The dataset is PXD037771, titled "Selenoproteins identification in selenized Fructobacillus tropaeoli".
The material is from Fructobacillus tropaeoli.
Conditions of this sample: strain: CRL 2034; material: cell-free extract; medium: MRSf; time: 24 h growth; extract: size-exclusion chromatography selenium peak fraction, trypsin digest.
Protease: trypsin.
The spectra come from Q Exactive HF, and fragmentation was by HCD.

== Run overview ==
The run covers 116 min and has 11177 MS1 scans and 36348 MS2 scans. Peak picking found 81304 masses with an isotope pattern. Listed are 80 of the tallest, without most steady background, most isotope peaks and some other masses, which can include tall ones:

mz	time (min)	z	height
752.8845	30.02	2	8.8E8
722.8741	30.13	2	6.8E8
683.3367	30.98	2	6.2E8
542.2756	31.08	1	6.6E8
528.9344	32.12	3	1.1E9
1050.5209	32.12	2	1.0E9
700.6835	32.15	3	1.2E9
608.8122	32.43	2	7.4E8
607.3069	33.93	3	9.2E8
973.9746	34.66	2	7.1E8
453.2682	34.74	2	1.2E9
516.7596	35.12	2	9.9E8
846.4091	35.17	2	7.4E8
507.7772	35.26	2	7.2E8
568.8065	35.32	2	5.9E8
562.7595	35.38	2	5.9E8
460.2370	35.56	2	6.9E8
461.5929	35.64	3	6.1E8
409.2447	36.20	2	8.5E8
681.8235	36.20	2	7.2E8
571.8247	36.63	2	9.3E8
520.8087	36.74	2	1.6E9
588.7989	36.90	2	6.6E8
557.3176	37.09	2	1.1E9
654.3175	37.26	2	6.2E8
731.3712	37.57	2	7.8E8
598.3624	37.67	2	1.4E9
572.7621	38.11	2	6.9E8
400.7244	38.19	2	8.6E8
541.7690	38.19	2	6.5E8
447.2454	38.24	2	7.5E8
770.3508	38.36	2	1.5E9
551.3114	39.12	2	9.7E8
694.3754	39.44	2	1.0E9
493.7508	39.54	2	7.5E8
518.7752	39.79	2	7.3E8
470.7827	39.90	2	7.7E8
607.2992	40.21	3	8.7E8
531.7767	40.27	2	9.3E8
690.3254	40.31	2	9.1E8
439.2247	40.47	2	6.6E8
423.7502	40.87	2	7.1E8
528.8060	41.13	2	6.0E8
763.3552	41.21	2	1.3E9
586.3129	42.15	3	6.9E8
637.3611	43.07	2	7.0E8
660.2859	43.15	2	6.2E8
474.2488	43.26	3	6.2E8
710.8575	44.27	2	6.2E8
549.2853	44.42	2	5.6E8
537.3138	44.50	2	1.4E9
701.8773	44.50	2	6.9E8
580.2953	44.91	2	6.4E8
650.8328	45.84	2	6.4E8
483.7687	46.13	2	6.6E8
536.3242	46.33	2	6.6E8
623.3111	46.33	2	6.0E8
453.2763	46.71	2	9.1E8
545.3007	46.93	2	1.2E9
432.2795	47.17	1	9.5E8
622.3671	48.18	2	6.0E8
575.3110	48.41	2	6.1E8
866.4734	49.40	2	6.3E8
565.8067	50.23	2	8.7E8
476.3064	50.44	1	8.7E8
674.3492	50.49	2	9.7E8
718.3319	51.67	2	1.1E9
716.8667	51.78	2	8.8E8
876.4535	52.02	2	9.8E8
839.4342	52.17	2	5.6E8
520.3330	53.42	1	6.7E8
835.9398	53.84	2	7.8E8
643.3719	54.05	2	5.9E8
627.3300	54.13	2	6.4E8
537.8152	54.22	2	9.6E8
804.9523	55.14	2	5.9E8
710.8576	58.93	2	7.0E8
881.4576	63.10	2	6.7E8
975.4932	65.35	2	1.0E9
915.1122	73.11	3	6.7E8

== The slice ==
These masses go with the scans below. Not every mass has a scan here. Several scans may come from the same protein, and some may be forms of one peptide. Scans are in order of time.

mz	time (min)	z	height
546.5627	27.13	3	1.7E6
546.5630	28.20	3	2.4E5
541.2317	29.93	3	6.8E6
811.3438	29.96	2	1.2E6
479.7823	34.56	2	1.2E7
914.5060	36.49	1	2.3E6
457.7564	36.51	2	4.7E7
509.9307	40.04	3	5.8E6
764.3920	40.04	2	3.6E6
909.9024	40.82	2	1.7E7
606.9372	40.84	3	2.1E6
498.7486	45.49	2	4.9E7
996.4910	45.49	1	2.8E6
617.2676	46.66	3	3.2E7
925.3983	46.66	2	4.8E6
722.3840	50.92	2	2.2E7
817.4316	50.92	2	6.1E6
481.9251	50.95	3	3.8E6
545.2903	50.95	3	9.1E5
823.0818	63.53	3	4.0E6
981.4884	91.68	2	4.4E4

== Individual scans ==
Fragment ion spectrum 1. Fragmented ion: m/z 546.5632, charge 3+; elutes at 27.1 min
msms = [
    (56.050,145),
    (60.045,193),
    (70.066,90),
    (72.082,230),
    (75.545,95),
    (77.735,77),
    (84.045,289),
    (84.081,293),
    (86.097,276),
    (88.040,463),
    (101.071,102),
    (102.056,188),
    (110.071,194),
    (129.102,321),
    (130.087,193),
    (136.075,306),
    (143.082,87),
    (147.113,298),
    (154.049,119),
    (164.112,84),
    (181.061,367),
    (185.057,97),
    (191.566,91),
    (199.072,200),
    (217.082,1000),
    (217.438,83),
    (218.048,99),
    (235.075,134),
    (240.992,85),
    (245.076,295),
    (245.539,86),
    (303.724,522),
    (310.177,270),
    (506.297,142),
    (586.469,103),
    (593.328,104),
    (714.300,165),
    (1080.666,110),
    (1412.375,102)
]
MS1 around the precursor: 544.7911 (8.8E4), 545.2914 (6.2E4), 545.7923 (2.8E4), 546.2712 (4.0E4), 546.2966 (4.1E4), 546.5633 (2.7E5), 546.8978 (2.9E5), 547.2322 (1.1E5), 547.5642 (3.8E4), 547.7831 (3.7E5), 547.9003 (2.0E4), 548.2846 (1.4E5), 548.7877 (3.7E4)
Leading candidate: DESM(ox)ENDAHSPVYK 90%
Source protein: Probable membrane transporter protein (R53137_KAKDMLNK_00283, A0ABM9MP84)
Peak labels: [(60.045, "S immonium"), (70.066, "P immonium"), (72.082, "V immonium"), (84.045, "E-H2O immonium"), (84.081, "K-NH3 immonium"), (88.040, "a1"), (102.056, "E immonium"), (110.071, "H immonium"), (129.102, "y1-H2O"), (130.087, "y1-NH3"), (136.075, "Y immonium"), (147.113, "y1"), (217.082, "a2"), (235.075, "internal-SM(ox)"), (245.076, "b2"), (310.177, "y2"), (506.297, "y4"), (593.328, "y5")]

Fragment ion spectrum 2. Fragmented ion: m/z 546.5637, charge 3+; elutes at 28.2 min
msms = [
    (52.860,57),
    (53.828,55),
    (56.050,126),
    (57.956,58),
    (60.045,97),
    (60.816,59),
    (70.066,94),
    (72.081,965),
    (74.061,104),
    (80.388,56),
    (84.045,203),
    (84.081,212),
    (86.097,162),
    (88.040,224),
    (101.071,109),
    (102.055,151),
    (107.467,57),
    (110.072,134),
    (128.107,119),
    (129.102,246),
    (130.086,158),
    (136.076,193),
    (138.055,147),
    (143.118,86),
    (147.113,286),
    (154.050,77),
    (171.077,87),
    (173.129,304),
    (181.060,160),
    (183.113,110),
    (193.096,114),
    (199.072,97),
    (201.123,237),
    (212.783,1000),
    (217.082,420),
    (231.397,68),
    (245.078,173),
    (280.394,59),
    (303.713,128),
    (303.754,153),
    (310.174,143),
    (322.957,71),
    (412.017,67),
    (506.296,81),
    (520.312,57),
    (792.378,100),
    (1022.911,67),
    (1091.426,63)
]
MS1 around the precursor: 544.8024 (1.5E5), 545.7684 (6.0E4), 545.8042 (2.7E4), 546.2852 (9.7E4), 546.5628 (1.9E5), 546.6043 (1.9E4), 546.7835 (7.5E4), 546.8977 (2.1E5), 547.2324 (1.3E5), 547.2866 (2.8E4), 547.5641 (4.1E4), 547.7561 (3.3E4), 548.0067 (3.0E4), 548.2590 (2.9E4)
The same precursor as scan 1. Shared peaks include scan 1's b2, y1, y2 and y4.
Leading candidate: DESM(ox)ENDAHSPVYK 90%
Source protein: Probable membrane transporter protein (R53137_KAKDMLNK_00283, A0ABM9MP84)
Peak labels: [(60.045, "S immonium"), (70.066, "P immonium"), (72.081, "V immonium"), (74.061, "y1++"), (84.045, "E-H2O immonium"), (84.081, "K-NH3 immonium"), (88.040, "a1"), (102.055, "E immonium"), (110.072, "H immonium"), (129.102, "y1-H2O"), (130.086, "y1-NH3"), (136.076, "Y immonium"), (147.113, "y1"), (217.082, "a2"), (245.078, "b2"), (310.174, "y2"), (506.296, "y4")]

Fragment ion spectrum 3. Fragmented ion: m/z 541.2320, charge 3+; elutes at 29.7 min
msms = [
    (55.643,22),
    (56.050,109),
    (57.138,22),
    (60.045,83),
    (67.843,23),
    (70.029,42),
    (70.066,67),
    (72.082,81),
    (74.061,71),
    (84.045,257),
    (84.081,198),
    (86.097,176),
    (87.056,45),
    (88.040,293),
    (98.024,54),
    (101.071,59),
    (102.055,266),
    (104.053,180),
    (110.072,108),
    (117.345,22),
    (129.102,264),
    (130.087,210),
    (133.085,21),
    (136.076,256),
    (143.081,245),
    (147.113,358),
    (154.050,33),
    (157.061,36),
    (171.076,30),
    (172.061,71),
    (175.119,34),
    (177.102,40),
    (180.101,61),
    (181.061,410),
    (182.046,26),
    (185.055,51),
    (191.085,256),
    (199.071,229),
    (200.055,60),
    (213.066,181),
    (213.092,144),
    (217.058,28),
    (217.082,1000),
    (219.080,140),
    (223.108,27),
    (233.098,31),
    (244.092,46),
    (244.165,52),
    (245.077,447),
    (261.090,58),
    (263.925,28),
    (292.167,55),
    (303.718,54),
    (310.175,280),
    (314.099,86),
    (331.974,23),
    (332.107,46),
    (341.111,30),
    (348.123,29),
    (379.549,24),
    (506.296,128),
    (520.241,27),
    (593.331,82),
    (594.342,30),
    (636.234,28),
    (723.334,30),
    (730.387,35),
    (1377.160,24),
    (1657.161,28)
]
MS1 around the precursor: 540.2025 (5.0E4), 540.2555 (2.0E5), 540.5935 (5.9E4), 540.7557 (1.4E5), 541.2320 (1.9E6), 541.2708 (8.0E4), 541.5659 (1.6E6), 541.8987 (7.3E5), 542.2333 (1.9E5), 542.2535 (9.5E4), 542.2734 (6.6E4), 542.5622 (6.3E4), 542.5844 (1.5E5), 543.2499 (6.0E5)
Compared with scan 1, the neutral mass is about 15.99 Da lighter. Shared peaks include that scan's b2, y1, y2, y4 and y5.
Leading candidate: DESMENDAHSPVYK 99%
Source protein: Probable membrane transporter protein (R53137_KAKDMLNK_00283, A0ABM9MP84)
Peak labels: [(60.045, "S immonium"), (70.066, "P immonium"), (72.082, "V immonium"), (74.061, "y1++"), (84.045, "E-H2O immonium"), (84.081, "K-NH3 immonium"), (87.056, "N immonium"), (88.040, "a1"), (102.055, "E immonium"), (104.053, "M immonium"), (110.072, "H immonium"), (129.102, "y1-H2O"), (130.087, "y1-NH3"), (136.076, "Y immonium"), (147.113, "y1"), (191.085, "internal-SM-CO"), (217.082, "a2"), (219.080, "internal-SM"), (244.092, "internal-EN"), (245.077, "b2"), (261.090, "internal-ME"), (292.167, "y2-H2O"), (310.175, "y2"), (314.099, "b3-H2O"), (332.107, "b3"), (348.123, "internal-ESM"), (506.296, "y4"), (593.331, "y5"), (730.387, "y6")]

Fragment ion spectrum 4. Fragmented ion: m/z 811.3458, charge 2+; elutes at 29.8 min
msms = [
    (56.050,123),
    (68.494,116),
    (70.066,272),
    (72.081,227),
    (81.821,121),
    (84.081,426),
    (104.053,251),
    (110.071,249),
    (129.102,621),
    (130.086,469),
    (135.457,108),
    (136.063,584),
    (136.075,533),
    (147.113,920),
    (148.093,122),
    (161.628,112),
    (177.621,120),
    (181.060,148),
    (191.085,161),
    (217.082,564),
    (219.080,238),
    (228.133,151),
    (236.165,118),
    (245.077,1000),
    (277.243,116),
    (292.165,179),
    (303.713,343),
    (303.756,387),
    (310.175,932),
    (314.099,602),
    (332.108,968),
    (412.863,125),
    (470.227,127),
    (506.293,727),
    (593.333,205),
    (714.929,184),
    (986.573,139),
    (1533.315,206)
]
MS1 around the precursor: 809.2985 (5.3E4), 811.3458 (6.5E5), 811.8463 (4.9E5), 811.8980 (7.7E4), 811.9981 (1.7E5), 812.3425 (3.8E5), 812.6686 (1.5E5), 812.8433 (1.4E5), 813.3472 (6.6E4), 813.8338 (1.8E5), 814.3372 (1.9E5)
The same neutral mass as scan 3, in a different charge state and at about the same time. Recurring here: that scan's b2, b3, y1, y2, y4 and y5.
Leading candidate: DESMENDAHSPVYK 90%
Source protein: Probable membrane transporter protein (R53137_KAKDMLNK_00283, A0ABM9MP84)
Peak labels: [(70.066, "P immonium"), (72.081, "V immonium"), (84.081, "K-NH3 immonium"), (104.053, "M immonium"), (110.071, "H immonium"), (129.102, "y1-H2O"), (130.086, "y1-NH3"), (136.075, "Y immonium"), (147.113, "y1"), (191.085, "internal-SM-CO"), (217.082, "a2"), (219.080, "internal-SM"), (245.077, "b2"), (292.165, "y2-H2O"), (310.175, "y2"), (314.099, "b3-H2O"), (332.108, "b3"), (506.293, "y4"), (593.333, "y5")]

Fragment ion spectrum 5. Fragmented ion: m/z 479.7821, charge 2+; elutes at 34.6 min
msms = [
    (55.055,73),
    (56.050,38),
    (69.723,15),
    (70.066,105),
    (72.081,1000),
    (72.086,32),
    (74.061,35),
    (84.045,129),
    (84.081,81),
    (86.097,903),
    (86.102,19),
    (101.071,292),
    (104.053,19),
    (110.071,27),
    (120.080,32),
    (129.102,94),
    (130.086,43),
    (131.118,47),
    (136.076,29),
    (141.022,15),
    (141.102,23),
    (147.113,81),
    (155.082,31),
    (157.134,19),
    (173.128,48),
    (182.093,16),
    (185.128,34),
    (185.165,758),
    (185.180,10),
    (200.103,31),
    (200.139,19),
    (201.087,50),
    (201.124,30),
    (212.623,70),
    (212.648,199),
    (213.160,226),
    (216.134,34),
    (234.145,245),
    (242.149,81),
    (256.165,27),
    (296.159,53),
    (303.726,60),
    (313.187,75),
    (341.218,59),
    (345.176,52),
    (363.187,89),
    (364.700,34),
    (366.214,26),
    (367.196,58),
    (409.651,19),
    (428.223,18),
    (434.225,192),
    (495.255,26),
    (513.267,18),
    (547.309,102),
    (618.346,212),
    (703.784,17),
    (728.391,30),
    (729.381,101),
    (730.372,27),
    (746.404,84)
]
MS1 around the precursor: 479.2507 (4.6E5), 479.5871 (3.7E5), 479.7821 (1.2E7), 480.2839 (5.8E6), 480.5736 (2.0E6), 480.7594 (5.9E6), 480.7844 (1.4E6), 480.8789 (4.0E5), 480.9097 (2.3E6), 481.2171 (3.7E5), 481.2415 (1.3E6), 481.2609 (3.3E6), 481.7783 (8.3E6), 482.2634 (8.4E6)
Leading candidate: VLQALAESK 99%
Source protein: Large-conductance mechanosensitive channel (mscL1, A0A3F3H0S4)
Peak labels: [(72.081, "V immonium"), (84.045, "E-H2O immonium"), (84.081, "K-NH3 immonium"), (86.097, "L/I immonium"), (101.071, "Q immonium"), (129.102, "y1-H2O"), (130.086, "y1-NH3"), (147.113, "y1"), (157.134, "internal-AL-CO"), (185.128, "internal-AL"), (185.165, "a2"), (200.103, "internal-QA"), (201.087, "internal-AE"), (213.160, "b2"), (216.134, "y2-H2O"), (234.145, "y2"), (242.149, "internal-LQ"), (256.165, "internal-ALA"), (313.187, "internal-LQA"), (341.218, "b3"), (345.176, "y3-H2O"), (363.187, "y3"), (364.700, "y7-H2O++"), (434.225, "y4"), (547.309, "y5"), (618.346, "y6"), (728.391, "y7-H2O"), (729.381, "y7-NH3"), (746.404, "y7")]

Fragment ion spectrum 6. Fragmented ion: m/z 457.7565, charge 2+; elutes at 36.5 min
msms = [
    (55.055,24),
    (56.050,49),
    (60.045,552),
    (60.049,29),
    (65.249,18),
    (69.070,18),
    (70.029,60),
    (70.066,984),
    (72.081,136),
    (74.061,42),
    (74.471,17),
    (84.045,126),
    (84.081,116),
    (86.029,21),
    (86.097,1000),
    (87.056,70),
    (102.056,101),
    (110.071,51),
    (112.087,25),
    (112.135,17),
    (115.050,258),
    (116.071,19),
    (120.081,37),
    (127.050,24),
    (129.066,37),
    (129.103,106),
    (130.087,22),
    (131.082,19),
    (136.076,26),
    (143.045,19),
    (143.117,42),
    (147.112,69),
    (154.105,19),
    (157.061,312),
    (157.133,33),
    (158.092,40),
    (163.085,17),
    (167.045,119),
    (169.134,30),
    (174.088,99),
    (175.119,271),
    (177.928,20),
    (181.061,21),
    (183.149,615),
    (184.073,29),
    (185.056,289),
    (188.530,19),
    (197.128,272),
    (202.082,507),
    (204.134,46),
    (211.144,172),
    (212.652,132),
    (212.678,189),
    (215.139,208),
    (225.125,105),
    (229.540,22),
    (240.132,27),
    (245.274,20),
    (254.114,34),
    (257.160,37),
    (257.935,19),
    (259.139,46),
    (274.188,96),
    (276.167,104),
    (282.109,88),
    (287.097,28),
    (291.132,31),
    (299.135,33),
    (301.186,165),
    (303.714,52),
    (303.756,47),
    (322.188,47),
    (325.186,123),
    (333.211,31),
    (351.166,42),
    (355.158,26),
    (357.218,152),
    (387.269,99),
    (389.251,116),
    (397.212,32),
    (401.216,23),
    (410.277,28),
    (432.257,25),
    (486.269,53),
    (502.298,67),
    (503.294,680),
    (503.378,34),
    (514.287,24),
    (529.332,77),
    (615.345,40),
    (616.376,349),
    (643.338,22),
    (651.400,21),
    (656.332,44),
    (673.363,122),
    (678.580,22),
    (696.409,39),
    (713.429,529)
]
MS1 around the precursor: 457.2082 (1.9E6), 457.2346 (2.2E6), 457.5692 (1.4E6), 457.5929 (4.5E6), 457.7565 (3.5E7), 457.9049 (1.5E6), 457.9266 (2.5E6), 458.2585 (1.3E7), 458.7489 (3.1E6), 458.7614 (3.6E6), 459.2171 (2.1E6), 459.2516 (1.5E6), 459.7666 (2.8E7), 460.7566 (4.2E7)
Leading candidate: SNPLNLTR 99%
Source protein: Probable membrane transporter protein (R53137_KAKDMLNK_00283, A0ABM9MP84)
Peak labels: [(60.045, "a1"), (70.066, "P immonium"), (74.061, "T immonium"), (86.097, "L/I immonium"), (87.056, "N immonium"), (112.087, "R-NH3 immonium"), (158.092, "y1-NH3"), (174.088, "a2"), (175.119, "y1"), (183.149, "internal-PL-CO"), (184.073, "b2-H2O"), (185.056, "b2-NH3"), (197.128, "internal-LT-H2O"), (202.082, "b2"), (211.144, "internal-PL"), (215.139, "internal-LT"), (259.139, "y2-NH3"), (276.167, "y2"), (282.109, "b3-NH3"), (299.135, "b3"), (325.186, "internal-NPL"), (357.218, "y6++"), (389.251, "y3"), (486.269, "y4-NH3"), (503.294, "y4"), (616.376, "y5"), (696.409, "y6-NH3"), (713.429, "y6")]

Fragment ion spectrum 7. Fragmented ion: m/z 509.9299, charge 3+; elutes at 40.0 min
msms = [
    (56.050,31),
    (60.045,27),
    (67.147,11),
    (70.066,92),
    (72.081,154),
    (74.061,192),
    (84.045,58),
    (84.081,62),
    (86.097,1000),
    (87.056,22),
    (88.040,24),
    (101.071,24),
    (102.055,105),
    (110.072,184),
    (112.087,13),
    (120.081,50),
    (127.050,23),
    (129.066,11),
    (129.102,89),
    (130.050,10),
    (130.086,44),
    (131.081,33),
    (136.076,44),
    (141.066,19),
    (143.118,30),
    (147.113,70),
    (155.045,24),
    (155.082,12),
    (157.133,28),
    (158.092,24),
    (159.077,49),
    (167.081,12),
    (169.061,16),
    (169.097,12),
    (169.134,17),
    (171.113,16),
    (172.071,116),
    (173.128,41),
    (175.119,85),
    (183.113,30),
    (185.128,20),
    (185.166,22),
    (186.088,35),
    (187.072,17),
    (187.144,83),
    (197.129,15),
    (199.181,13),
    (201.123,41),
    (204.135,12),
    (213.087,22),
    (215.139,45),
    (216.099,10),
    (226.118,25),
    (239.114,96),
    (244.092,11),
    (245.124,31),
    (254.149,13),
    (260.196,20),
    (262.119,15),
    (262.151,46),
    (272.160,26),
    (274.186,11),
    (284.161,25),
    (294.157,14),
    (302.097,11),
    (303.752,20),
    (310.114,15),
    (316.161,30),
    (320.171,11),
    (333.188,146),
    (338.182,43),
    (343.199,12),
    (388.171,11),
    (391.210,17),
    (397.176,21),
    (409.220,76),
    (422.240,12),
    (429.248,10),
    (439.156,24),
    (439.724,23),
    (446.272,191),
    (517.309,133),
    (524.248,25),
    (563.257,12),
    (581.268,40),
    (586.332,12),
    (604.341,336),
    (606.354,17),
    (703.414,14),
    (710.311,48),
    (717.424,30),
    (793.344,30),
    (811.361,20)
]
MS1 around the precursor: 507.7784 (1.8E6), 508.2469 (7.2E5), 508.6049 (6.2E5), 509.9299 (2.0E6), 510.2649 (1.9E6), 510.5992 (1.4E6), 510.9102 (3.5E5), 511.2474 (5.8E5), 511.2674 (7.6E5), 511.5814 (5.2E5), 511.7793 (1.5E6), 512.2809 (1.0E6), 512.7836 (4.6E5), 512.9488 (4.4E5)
Leading candidate: HTVAN(deam)GETLSALASR 99%
Source protein: LysM domain-containing protein (FTRO_0070560, A0A3F3HHD4)
Peak labels: [(60.045, "S immonium"), (72.081, "V immonium"), (74.061, "T immonium"), (84.045, "E-H2O immonium"), (86.097, "L/I immonium"), (102.055, "E immonium"), (110.072, "H immonium"), (112.087, "R-NH3 immonium"), (131.081, "internal-SA-CO"), (141.066, "internal-SA-H2O"), (143.118, "internal-VA-CO"), (157.133, "internal-AL-CO"), (158.092, "y1-NH3"), (159.077, "internal-SA"), (171.113, "internal-VA"), (173.128, "internal-TV-CO"), (175.119, "y1"), (183.113, "internal-TV-H2O"), (185.128, "internal-AL"), (187.072, "internal-AN(deam)"), (187.144, "internal-TL-CO"), (197.129, "internal-TL-H2O"), (201.123, "internal-TV"), (215.139, "internal-TL"), (239.114, "b2"), (244.092, "internal-AN(deam)G"), (245.124, "y2-NH3"), (254.149, "internal-TVA-H2O"), (262.151, "y2"), (272.160, "internal-TVA"), (302.097, "internal-N(deam)GE"), (316.161, "y3-NH3"), (320.171, "b3-H2O"), (333.188, "y3"), (338.182, "b3"), (343.199, "internal-SALA"), (391.210, "b4-H2O"), (397.176, "b8-H2O++"), (409.220, "b4"), (429.248, "y4-NH3"), (446.272, "y4"), (517.309, "y5"), (524.248, "b5"), (563.257, "b6-H2O"), (581.268, "b6"), (586.332, "y6-H2O"), (604.341, "y6"), (710.311, "b7"), (717.424, "y7"), (793.344, "b8-H2O"), (811.361, "b8")]

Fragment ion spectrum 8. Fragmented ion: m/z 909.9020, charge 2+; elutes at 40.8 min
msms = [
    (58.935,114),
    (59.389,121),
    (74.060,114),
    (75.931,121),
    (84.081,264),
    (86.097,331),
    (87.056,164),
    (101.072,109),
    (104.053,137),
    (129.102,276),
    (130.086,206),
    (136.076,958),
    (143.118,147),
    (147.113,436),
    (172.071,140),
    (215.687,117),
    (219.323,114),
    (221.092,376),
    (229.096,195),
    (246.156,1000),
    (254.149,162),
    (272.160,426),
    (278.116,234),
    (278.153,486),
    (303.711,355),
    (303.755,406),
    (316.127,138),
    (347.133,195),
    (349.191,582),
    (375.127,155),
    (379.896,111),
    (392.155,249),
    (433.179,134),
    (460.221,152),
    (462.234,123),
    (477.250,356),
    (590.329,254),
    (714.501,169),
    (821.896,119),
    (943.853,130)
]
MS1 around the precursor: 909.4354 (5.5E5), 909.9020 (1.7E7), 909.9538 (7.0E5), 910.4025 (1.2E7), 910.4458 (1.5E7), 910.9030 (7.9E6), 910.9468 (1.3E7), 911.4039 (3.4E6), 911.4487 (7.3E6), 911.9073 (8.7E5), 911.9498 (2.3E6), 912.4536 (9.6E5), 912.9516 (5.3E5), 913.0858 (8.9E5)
Leading candidate: YGGNSTDYQDQLQAMK 99%
Source protein: LysM domain-containing protein (FTRO_0070560, A0A3F3HHD4)
Peak labels: [(74.060, "T immonium"), (84.081, "K-NH3 immonium"), (86.097, "L/I immonium"), (87.056, "N immonium"), (101.072, "Q immonium"), (104.053, "M immonium"), (129.102, "y1-H2O"), (130.086, "y1-NH3"), (136.076, "Y immonium"), (147.113, "y1"), (172.071, "internal-GN"), (221.092, "b2"), (278.116, "b3"), (278.153, "y2"), (316.127, "internal-GGNS"), (349.191, "y3"), (375.127, "b4-NH3"), (392.155, "b4"), (460.221, "y4-NH3"), (477.250, "y4"), (590.329, "y5")]

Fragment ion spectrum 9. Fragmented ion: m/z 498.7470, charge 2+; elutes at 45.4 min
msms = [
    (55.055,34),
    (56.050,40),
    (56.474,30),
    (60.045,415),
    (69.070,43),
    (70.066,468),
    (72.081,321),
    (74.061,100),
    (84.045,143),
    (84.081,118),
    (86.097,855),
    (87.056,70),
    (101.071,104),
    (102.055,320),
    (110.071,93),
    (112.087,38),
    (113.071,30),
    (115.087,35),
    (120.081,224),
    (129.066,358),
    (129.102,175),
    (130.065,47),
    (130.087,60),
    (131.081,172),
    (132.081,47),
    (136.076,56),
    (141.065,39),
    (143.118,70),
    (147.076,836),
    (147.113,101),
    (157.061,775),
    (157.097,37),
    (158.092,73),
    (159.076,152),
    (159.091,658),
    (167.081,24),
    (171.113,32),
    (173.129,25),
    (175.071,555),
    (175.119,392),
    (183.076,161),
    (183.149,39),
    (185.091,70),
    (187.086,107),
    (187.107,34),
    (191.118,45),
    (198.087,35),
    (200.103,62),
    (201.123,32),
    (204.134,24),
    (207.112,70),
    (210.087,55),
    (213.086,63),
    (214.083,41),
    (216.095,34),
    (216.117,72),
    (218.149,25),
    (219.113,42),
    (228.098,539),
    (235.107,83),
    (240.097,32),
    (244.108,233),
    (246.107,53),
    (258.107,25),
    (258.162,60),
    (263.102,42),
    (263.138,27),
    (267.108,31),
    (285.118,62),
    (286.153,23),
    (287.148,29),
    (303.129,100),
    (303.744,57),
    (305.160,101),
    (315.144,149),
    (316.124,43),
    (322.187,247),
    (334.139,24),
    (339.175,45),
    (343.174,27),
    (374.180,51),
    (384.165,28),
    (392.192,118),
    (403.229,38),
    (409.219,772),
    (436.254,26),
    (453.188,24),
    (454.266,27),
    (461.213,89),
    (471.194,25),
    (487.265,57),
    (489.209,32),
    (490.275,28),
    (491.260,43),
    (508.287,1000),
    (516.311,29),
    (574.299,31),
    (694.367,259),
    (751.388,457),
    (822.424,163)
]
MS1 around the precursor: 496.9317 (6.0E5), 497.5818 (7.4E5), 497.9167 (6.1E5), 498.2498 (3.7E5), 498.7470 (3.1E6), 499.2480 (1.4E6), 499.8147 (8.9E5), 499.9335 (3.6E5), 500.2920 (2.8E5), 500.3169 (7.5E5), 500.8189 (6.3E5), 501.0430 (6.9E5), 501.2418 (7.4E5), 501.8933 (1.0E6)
Leading candidate: SSAGWVSFR 99%
Source protein: Large-conductance mechanosensitive channel (mscL1, A0A3F3H0S4)
Peak labels: [(60.045, "a1"), (72.081, "V immonium"), (101.071, "internal-AG-CO"), (112.087, "R-NH3 immonium"), (120.081, "F immonium"), (129.066, "internal-AG"), (131.081, "internal-SA-CO"), (141.065, "internal-SA-H2O"), (147.076, "a2"), (157.061, "b2-H2O"), (158.092, "y1-NH3"), (159.076, "internal-SA"), (159.091, "W immonium"), (175.071, "b2"), (175.119, "y1"), (187.107, "internal-VS"), (198.087, "internal-SAG-H2O"), (207.112, "internal-SF-CO"), (216.095, "internal-SAG"), (228.098, "b3-H2O"), (235.107, "internal-SF"), (244.108, "internal-GW"), (246.107, "b3"), (258.162, "internal-WV-CO"), (285.118, "b4-H2O"), (286.153, "internal-WV"), (303.129, "b4"), (305.160, "y2-NH3"), (315.144, "internal-AGW"), (322.187, "y2"), (339.175, "y5-NH3++"), (343.174, "internal-GWV"), (392.192, "y3-NH3"), (409.219, "y3"), (461.213, "a5"), (471.194, "b5-H2O"), (489.209, "b5"), (490.275, "y4-H2O"), (491.260, "y4-NH3"), (508.287, "y4"), (694.367, "y5"), (751.388, "y6"), (822.424, "y7")]

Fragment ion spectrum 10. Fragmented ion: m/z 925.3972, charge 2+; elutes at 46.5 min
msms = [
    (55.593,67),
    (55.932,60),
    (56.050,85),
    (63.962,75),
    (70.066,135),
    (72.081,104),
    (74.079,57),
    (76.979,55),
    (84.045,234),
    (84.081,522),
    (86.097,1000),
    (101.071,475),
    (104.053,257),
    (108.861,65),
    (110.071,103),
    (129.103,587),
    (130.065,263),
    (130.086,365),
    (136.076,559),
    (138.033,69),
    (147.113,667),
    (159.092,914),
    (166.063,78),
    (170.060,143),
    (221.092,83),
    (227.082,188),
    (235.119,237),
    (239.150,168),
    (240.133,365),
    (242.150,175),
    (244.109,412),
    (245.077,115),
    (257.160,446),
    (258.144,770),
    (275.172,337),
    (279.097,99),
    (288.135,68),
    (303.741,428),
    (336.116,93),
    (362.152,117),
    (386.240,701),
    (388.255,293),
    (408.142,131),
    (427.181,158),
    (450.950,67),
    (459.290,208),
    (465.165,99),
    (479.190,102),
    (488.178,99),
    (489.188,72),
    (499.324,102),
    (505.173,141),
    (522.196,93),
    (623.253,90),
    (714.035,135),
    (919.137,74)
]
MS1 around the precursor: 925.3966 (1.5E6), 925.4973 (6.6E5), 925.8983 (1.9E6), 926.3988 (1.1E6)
Leading candidate: WGYDEPHEDMMALQK 90%
Source protein: Large-conductance mechanosensitive channel (mscL1, A0A3F3H0S4)
Peak labels: [(70.066, "P immonium"), (84.045, "E-H2O immonium"), (84.081, "K-NH3 immonium"), (86.097, "L/I immonium"), (101.071, "Q immonium"), (104.053, "M immonium"), (110.071, "H immonium"), (129.103, "y1-H2O"), (130.086, "y1-NH3"), (136.076, "Y immonium"), (147.113, "y1"), (159.092, "W immonium"), (221.092, "internal-GY"), (235.119, "internal-PH"), (242.150, "internal-LQ"), (244.109, "b2"), (245.077, "internal-DE"), (257.160, "y2-H2O"), (258.144, "y2-NH3"), (275.172, "y2"), (279.097, "internal-YD"), (336.116, "internal-GYD"), (388.255, "y3"), (408.142, "internal-YDE"), (459.290, "y4"), (479.190, "internal-DEPH"), (522.196, "b4")]

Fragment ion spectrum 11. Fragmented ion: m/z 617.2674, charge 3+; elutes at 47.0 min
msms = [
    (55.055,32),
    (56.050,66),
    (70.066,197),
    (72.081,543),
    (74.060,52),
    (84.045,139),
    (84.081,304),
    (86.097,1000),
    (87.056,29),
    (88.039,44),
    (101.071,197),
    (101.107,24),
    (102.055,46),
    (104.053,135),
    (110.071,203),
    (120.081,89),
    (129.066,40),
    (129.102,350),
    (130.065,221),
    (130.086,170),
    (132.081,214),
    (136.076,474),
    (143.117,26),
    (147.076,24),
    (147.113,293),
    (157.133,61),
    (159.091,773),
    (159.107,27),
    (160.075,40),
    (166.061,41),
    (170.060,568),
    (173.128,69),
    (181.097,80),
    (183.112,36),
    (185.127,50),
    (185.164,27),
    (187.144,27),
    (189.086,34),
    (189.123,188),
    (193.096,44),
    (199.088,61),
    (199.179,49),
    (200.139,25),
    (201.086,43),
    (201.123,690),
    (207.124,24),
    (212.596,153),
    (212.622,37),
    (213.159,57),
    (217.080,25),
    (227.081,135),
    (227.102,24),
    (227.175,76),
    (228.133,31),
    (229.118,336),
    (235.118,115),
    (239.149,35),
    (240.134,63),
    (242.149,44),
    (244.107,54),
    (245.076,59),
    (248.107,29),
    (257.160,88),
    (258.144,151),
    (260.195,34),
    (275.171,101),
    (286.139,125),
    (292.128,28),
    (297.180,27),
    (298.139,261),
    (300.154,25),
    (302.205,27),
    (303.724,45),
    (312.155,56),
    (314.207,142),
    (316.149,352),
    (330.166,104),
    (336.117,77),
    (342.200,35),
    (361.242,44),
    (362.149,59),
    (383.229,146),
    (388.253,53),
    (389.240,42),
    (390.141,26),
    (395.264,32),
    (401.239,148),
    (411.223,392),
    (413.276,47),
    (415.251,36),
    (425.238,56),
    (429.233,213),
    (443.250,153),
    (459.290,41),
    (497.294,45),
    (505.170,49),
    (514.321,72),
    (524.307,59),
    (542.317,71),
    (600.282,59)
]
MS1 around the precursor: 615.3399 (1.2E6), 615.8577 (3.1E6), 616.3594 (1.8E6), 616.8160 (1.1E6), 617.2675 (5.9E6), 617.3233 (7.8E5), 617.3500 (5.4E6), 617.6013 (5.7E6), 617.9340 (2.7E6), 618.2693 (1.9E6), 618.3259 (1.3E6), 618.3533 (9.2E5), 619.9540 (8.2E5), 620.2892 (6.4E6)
Same neutral mass as scan 10, at another charge and at about the same time. Recurring here: scan 10's b2, y1, y2, y3 and y4.
Leading candidate: WGYDEPHEDMMALQK 90%
Source protein: Large-conductance mechanosensitive channel (mscL1, A0A3F3H0S4)
Peak labels: [(70.066, "P immonium"), (74.060, "y1++"), (84.045, "E-H2O immonium"), (84.081, "K-NH3 immonium"), (86.097, "L/I immonium"), (88.039, "D immonium"), (101.071, "Q immonium"), (101.107, "K immonium"), (102.055, "E immonium"), (104.053, "M immonium"), (110.071, "H immonium"), (129.102, "y1-H2O"), (130.086, "y1-NH3"), (136.076, "Y immonium"), (147.113, "y1"), (159.091, "W immonium"), (244.107, "b2"), (257.160, "y2-H2O"), (258.144, "y2-NH3"), (275.171, "y2"), (336.117, "internal-GYD"), (388.253, "y3"), (459.290, "y4"), (600.282, "y10++")]

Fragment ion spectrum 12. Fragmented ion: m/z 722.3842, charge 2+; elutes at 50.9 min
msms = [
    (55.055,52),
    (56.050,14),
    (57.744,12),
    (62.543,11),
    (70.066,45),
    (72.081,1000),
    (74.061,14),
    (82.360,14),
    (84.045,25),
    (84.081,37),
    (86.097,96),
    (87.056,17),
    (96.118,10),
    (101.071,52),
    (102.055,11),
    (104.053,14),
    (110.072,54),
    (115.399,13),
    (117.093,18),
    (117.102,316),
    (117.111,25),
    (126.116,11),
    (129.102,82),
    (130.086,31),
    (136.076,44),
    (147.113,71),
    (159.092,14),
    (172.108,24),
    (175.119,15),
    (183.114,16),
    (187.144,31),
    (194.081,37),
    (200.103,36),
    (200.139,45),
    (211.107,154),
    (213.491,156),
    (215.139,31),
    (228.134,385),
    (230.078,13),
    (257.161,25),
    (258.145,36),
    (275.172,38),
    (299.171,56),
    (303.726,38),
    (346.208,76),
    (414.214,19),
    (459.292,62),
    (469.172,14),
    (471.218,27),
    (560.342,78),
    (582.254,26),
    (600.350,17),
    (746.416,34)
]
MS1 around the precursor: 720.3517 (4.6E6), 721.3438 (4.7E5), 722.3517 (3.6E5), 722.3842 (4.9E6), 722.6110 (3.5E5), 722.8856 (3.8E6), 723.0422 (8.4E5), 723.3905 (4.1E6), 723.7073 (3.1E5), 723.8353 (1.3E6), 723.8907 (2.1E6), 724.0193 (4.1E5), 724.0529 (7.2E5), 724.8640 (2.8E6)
Leading candidate: VQAGDNLWTLAQK 99%
Source protein: LysM domain-containing protein (FTRO_0070560, A0A3F3HHD4)
Peak labels: [(72.081, "V immonium"), (74.061, "T immonium"), (84.045, "Q-NH3 immonium"), (84.081, "K-NH3 immonium"), (86.097, "L/I immonium"), (87.056, "N immonium"), (101.071, "Q immonium"), (129.102, "y1-H2O"), (130.086, "y1-NH3"), (147.113, "y1"), (159.092, "W immonium"), (172.108, "internal-QA-CO"), (187.144, "internal-TL-CO"), (200.103, "internal-QA"), (200.139, "a2"), (211.107, "b2-NH3"), (215.139, "internal-TL"), (228.134, "b2"), (230.078, "internal-DN"), (257.161, "y2-H2O"), (258.145, "y2-NH3"), (275.172, "y2"), (299.171, "b3"), (346.208, "y3"), (414.214, "internal-NLW"), (459.292, "y4"), (471.218, "b5"), (560.342, "y5"), (746.416, "y6")]

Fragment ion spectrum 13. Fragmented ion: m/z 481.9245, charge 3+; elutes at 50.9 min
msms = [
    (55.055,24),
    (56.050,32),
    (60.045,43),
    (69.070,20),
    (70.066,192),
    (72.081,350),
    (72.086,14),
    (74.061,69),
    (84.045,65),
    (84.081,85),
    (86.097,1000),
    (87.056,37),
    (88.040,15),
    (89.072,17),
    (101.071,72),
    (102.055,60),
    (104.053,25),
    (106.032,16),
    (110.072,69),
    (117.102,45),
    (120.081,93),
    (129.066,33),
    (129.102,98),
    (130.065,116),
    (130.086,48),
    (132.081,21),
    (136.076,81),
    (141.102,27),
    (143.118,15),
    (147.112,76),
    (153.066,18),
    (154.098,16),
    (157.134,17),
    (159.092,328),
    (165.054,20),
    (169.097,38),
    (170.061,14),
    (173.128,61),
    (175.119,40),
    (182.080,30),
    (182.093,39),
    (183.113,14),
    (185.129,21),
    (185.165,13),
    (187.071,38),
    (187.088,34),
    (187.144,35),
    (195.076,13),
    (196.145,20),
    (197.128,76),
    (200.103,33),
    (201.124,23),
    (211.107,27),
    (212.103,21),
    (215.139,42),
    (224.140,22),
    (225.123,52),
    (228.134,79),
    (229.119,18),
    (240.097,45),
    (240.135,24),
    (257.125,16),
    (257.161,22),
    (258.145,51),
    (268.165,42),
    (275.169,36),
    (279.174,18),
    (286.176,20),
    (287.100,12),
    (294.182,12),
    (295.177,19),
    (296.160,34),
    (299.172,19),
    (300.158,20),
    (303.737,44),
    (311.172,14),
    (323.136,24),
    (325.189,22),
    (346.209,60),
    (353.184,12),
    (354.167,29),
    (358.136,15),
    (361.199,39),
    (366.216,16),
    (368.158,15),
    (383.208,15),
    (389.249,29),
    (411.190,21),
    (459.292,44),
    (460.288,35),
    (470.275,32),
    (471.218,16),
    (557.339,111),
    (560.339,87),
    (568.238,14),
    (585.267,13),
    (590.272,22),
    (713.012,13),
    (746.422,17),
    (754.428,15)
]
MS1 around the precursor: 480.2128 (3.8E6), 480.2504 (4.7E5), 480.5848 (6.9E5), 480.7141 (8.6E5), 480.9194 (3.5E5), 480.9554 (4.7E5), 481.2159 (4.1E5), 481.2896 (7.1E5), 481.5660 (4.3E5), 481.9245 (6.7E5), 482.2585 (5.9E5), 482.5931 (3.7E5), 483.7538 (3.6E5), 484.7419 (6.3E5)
Same neutral mass as scan 12, in a different charge state and at about the same time. The peaks in common include that scan's b3, b5, y1, y2, y3, y4, y5 and y6.
Leading candidate: VQAGDNLWTLAQK 99%
Source protein: LysM domain-containing protein (FTRO_0070560, A0A3F3HHD4)
Peak labels: [(72.081, "V immonium"), (74.061, "y1++"), (84.045, "Q-NH3 immonium"), (84.081, "K-NH3 immonium"), (86.097, "L/I immonium"), (87.056, "N immonium"), (88.040, "D immonium"), (101.071, "Q immonium"), (129.066, "internal-AG"), (129.102, "y1-H2O"), (130.086, "y1-NH3"), (147.112, "y1"), (157.134, "internal-LA-CO"), (159.092, "W immonium"), (185.129, "internal-LA"), (187.144, "internal-TL-CO"), (197.128, "internal-TL-H2O"), (200.103, "internal-QA"), (211.107, "b2-NH3"), (215.139, "internal-TL"), (228.134, "b2"), (257.125, "internal-QAG"), (257.161, "y2-H2O"), (258.145, "y2-NH3"), (268.165, "internal-TLA-H2O"), (275.169, "y2"), (286.176, "internal-TLA"), (287.100, "internal-GDN"), (299.172, "b3"), (346.209, "y3"), (358.136, "internal-AGDN"), (459.292, "y4"), (471.218, "b5"), (560.339, "y5"), (568.238, "b6-NH3"), (585.267, "b6"), (746.422, "y6")]
Likely also present: RIEALTSIPALTR (3+, m/z 480.96): y1 175.119, y3 389.249, y4 460.288, b4 470.275, y5 557.339

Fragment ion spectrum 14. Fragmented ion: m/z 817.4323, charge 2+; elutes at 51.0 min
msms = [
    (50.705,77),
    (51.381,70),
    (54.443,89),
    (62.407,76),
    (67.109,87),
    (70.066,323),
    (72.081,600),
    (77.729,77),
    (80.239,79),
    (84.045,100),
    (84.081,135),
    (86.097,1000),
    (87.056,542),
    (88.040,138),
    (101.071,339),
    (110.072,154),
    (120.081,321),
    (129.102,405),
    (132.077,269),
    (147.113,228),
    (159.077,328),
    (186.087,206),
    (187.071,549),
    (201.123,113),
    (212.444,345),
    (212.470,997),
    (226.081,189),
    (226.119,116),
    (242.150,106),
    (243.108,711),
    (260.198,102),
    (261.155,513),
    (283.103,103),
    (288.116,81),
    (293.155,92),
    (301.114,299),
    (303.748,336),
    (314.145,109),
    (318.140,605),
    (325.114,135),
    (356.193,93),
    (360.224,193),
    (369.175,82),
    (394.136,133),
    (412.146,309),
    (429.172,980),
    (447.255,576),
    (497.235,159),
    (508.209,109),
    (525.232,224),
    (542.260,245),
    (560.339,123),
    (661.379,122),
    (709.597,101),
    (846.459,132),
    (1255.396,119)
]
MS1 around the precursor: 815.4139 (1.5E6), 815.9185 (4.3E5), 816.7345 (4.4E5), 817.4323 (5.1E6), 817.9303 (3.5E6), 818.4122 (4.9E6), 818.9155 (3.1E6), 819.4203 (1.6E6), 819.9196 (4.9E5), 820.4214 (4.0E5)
Leading candidate: DANQIFVGQTLSVNK 99%
Source protein: LysM domain-containing protein (FTRO_0070560, A0A3F3HHD4)
Peak labels: [(72.081, "V immonium"), (84.045, "Q-NH3 immonium"), (84.081, "K-NH3 immonium"), (86.097, "L/I immonium"), (87.056, "N immonium"), (88.040, "a1"), (101.071, "Q immonium"), (120.081, "F immonium"), (129.102, "y1-H2O"), (147.113, "y1"), (159.077, "a2"), (186.087, "internal-AN"), (187.071, "b2"), (201.123, "internal-LS"), (242.150, "internal-QI"), (243.108, "internal-NQ"), (261.155, "y2"), (283.103, "b3-H2O"), (301.114, "b3"), (314.145, "internal-ANQ"), (356.193, "internal-NQI"), (360.224, "y3"), (412.146, "b4-NH3"), (429.172, "b4"), (447.255, "y4"), (525.232, "b5-NH3"), (542.260, "b5"), (560.339, "y5"), (846.459, "y8")]

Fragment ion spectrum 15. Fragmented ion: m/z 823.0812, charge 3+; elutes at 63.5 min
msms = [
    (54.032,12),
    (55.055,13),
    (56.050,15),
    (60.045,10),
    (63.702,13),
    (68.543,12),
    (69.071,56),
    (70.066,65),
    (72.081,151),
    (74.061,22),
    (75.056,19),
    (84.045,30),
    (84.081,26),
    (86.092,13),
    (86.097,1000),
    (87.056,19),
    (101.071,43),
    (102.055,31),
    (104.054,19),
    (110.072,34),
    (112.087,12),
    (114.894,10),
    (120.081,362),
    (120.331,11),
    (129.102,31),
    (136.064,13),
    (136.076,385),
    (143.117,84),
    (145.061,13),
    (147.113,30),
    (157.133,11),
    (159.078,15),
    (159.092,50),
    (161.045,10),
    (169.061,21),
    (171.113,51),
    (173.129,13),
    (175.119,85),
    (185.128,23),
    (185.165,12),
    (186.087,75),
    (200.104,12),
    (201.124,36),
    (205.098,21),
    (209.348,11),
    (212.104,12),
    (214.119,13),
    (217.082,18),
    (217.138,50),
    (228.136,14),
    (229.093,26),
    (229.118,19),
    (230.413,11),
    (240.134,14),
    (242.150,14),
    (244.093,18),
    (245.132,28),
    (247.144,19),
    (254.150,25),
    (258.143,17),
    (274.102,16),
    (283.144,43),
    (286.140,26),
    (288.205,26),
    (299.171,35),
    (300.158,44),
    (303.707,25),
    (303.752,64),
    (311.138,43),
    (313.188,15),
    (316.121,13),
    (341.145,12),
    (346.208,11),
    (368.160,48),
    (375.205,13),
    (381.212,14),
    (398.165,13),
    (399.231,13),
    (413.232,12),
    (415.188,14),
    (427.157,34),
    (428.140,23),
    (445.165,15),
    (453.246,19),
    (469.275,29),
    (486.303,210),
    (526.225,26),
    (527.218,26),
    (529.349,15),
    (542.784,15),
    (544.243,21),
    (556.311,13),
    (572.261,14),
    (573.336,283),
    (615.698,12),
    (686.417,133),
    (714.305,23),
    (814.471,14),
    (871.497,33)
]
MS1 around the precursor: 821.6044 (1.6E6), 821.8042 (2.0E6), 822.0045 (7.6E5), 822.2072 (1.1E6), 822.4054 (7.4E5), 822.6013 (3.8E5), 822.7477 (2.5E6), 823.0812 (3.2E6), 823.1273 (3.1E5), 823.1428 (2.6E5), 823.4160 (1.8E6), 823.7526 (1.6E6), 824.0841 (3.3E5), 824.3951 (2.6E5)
Leading candidate: ESGGNVNATN(deam)GIYFGIGQLSPTLR at M+1 75%; ESGGNVN(deam)ATNGIYFGIGQLSPTLR at M+1 15%
Source protein: LysM domain-containing protein (FTRO_0070560, A0A3F3HHD4)
Peak labels (best match): [(60.045, "S immonium"), (70.066, "P immonium"), (72.081, "V immonium"), (74.061, "T immonium"), (84.045, "E-H2O immonium"), (86.097, "L/I immonium"), (87.056, "N immonium"), (101.071, "Q immonium"), (102.055, "a1"), (112.087, "R-NH3 immonium"), (120.081, "F immonium"), (136.076, "Y immonium"), (143.117, "internal-GI-CO"), (145.061, "internal-SG"), (171.113, "internal-GI"), (173.129, "internal-LS-CO"), (175.119, "y1"), (186.087, "internal-NA"), (201.124, "internal-LS"), (205.098, "internal-FG"), (214.119, "internal-NV"), (217.082, "b2"), (228.136, "internal-GIG"), (229.093, "internal-GGN"), (242.150, "internal-QL"), (274.102, "b3"), (283.144, "internal-YF-CO"), (286.140, "internal-N(deam)GI"), (288.205, "y2"), (299.171, "internal-IGQ"), (311.138, "internal-YF"), (368.160, "internal-YFG"), (399.231, "y7-NH3++"), (427.157, "b5-H2O"), (428.140, "b5-NH3"), (445.165, "b5"), (469.275, "y4-NH3"), (486.303, "y4"), (526.225, "b6-H2O"), (544.243, "b6"), (556.311, "y5-NH3"), (573.336, "y5"), (686.417, "y6"), (814.471, "y7"), (871.497, "y8")]

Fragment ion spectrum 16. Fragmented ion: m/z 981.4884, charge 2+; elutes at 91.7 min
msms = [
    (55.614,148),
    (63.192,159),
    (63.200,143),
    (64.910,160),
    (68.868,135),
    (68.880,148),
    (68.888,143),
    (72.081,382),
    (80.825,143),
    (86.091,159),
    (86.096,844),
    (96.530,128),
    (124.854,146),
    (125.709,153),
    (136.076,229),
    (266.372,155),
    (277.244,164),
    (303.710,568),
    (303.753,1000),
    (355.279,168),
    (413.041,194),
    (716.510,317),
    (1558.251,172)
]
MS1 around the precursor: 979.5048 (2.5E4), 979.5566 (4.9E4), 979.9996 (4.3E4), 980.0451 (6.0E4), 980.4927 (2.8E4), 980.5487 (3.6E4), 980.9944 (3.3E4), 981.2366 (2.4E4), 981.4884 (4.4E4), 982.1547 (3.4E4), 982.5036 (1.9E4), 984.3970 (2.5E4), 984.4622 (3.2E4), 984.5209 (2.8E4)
Leading candidate: no peptide assigned

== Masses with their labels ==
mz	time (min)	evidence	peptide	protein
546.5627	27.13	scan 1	DESM(ox)ENDAHSPVYK	Probable membrane transporter protein (A0ABM9MP84)
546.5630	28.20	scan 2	DESM(ox)ENDAHSPVYK	Probable membrane transporter protein (A0ABM9MP84)
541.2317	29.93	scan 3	DESMENDAHSPVYK	Probable membrane transporter protein (A0ABM9MP84)
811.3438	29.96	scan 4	DESMENDAHSPVYK	Probable membrane transporter protein (A0ABM9MP84)
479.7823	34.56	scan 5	VLQALAESK	mscL1
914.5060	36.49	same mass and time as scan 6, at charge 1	SNPLNLTR	Probable membrane transporter protein (A0ABM9MP84)
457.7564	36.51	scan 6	SNPLNLTR	Probable membrane transporter protein (A0ABM9MP84)
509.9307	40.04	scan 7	HTVAN(deam)GETLSALASR	LysM domain-containing protein (A0A3F3HHD4)
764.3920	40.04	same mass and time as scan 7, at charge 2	HTVAN(deam)GETLSALASR	LysM domain-containing protein (A0A3F3HHD4)
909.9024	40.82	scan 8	YGGNSTDYQDQLQAMK	LysM domain-containing protein (A0A3F3HHD4)
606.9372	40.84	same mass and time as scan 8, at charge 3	YGGNSTDYQDQLQAMK	LysM domain-containing protein (A0A3F3HHD4)
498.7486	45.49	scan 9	SSAGWVSFR	mscL1
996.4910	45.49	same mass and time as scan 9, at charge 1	SSAGWVSFR	mscL1
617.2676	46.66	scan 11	WGYDEPHEDMMALQK	mscL1
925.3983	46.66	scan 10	WGYDEPHEDMMALQK	mscL1
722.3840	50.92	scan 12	VQAGDNLWTLAQK	LysM domain-containing protein (A0A3F3HHD4)
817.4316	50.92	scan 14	DANQIFVGQTLSVNK	LysM domain-containing protein (A0A3F3HHD4)
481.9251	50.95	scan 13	VQAGDNLWTLAQK	LysM domain-containing protein (A0A3F3HHD4)
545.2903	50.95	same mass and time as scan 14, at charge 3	DANQIFVGQTLSVNK	LysM domain-containing protein (A0A3F3HHD4)
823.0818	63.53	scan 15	ESGGNVNATN(deam)GIYFGIGQLSPTLR at M+1 (uncertain)	LysM domain-containing protein (A0A3F3HHD4)
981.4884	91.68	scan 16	unknown	-

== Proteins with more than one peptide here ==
- Scans 1, 2, 3, 4 and 6: 2 peptides of Probable membrane transporter protein (R53137_KAKDMLNK_00283, A0ABM9MP84). These scans cover residues 128-149 of its 266 residues.
- Scans 5, 9, 10 and 11: 3 peptides of Large-conductance mechanosensitive channel (mscL1, A0A3F3H0S4). These scans cover residues 21-29, 124-138 and 157-165 of its 168 residues.
- Scans 7, 8, 12, 13, 14 and 15: 5 peptides of LysM domain-containing protein (FTRO_0070560, A0A3F3HHD4). These scans cover residues 32-46, 97-109, 125-139, 281-304 and 307-322 of its 345 residues.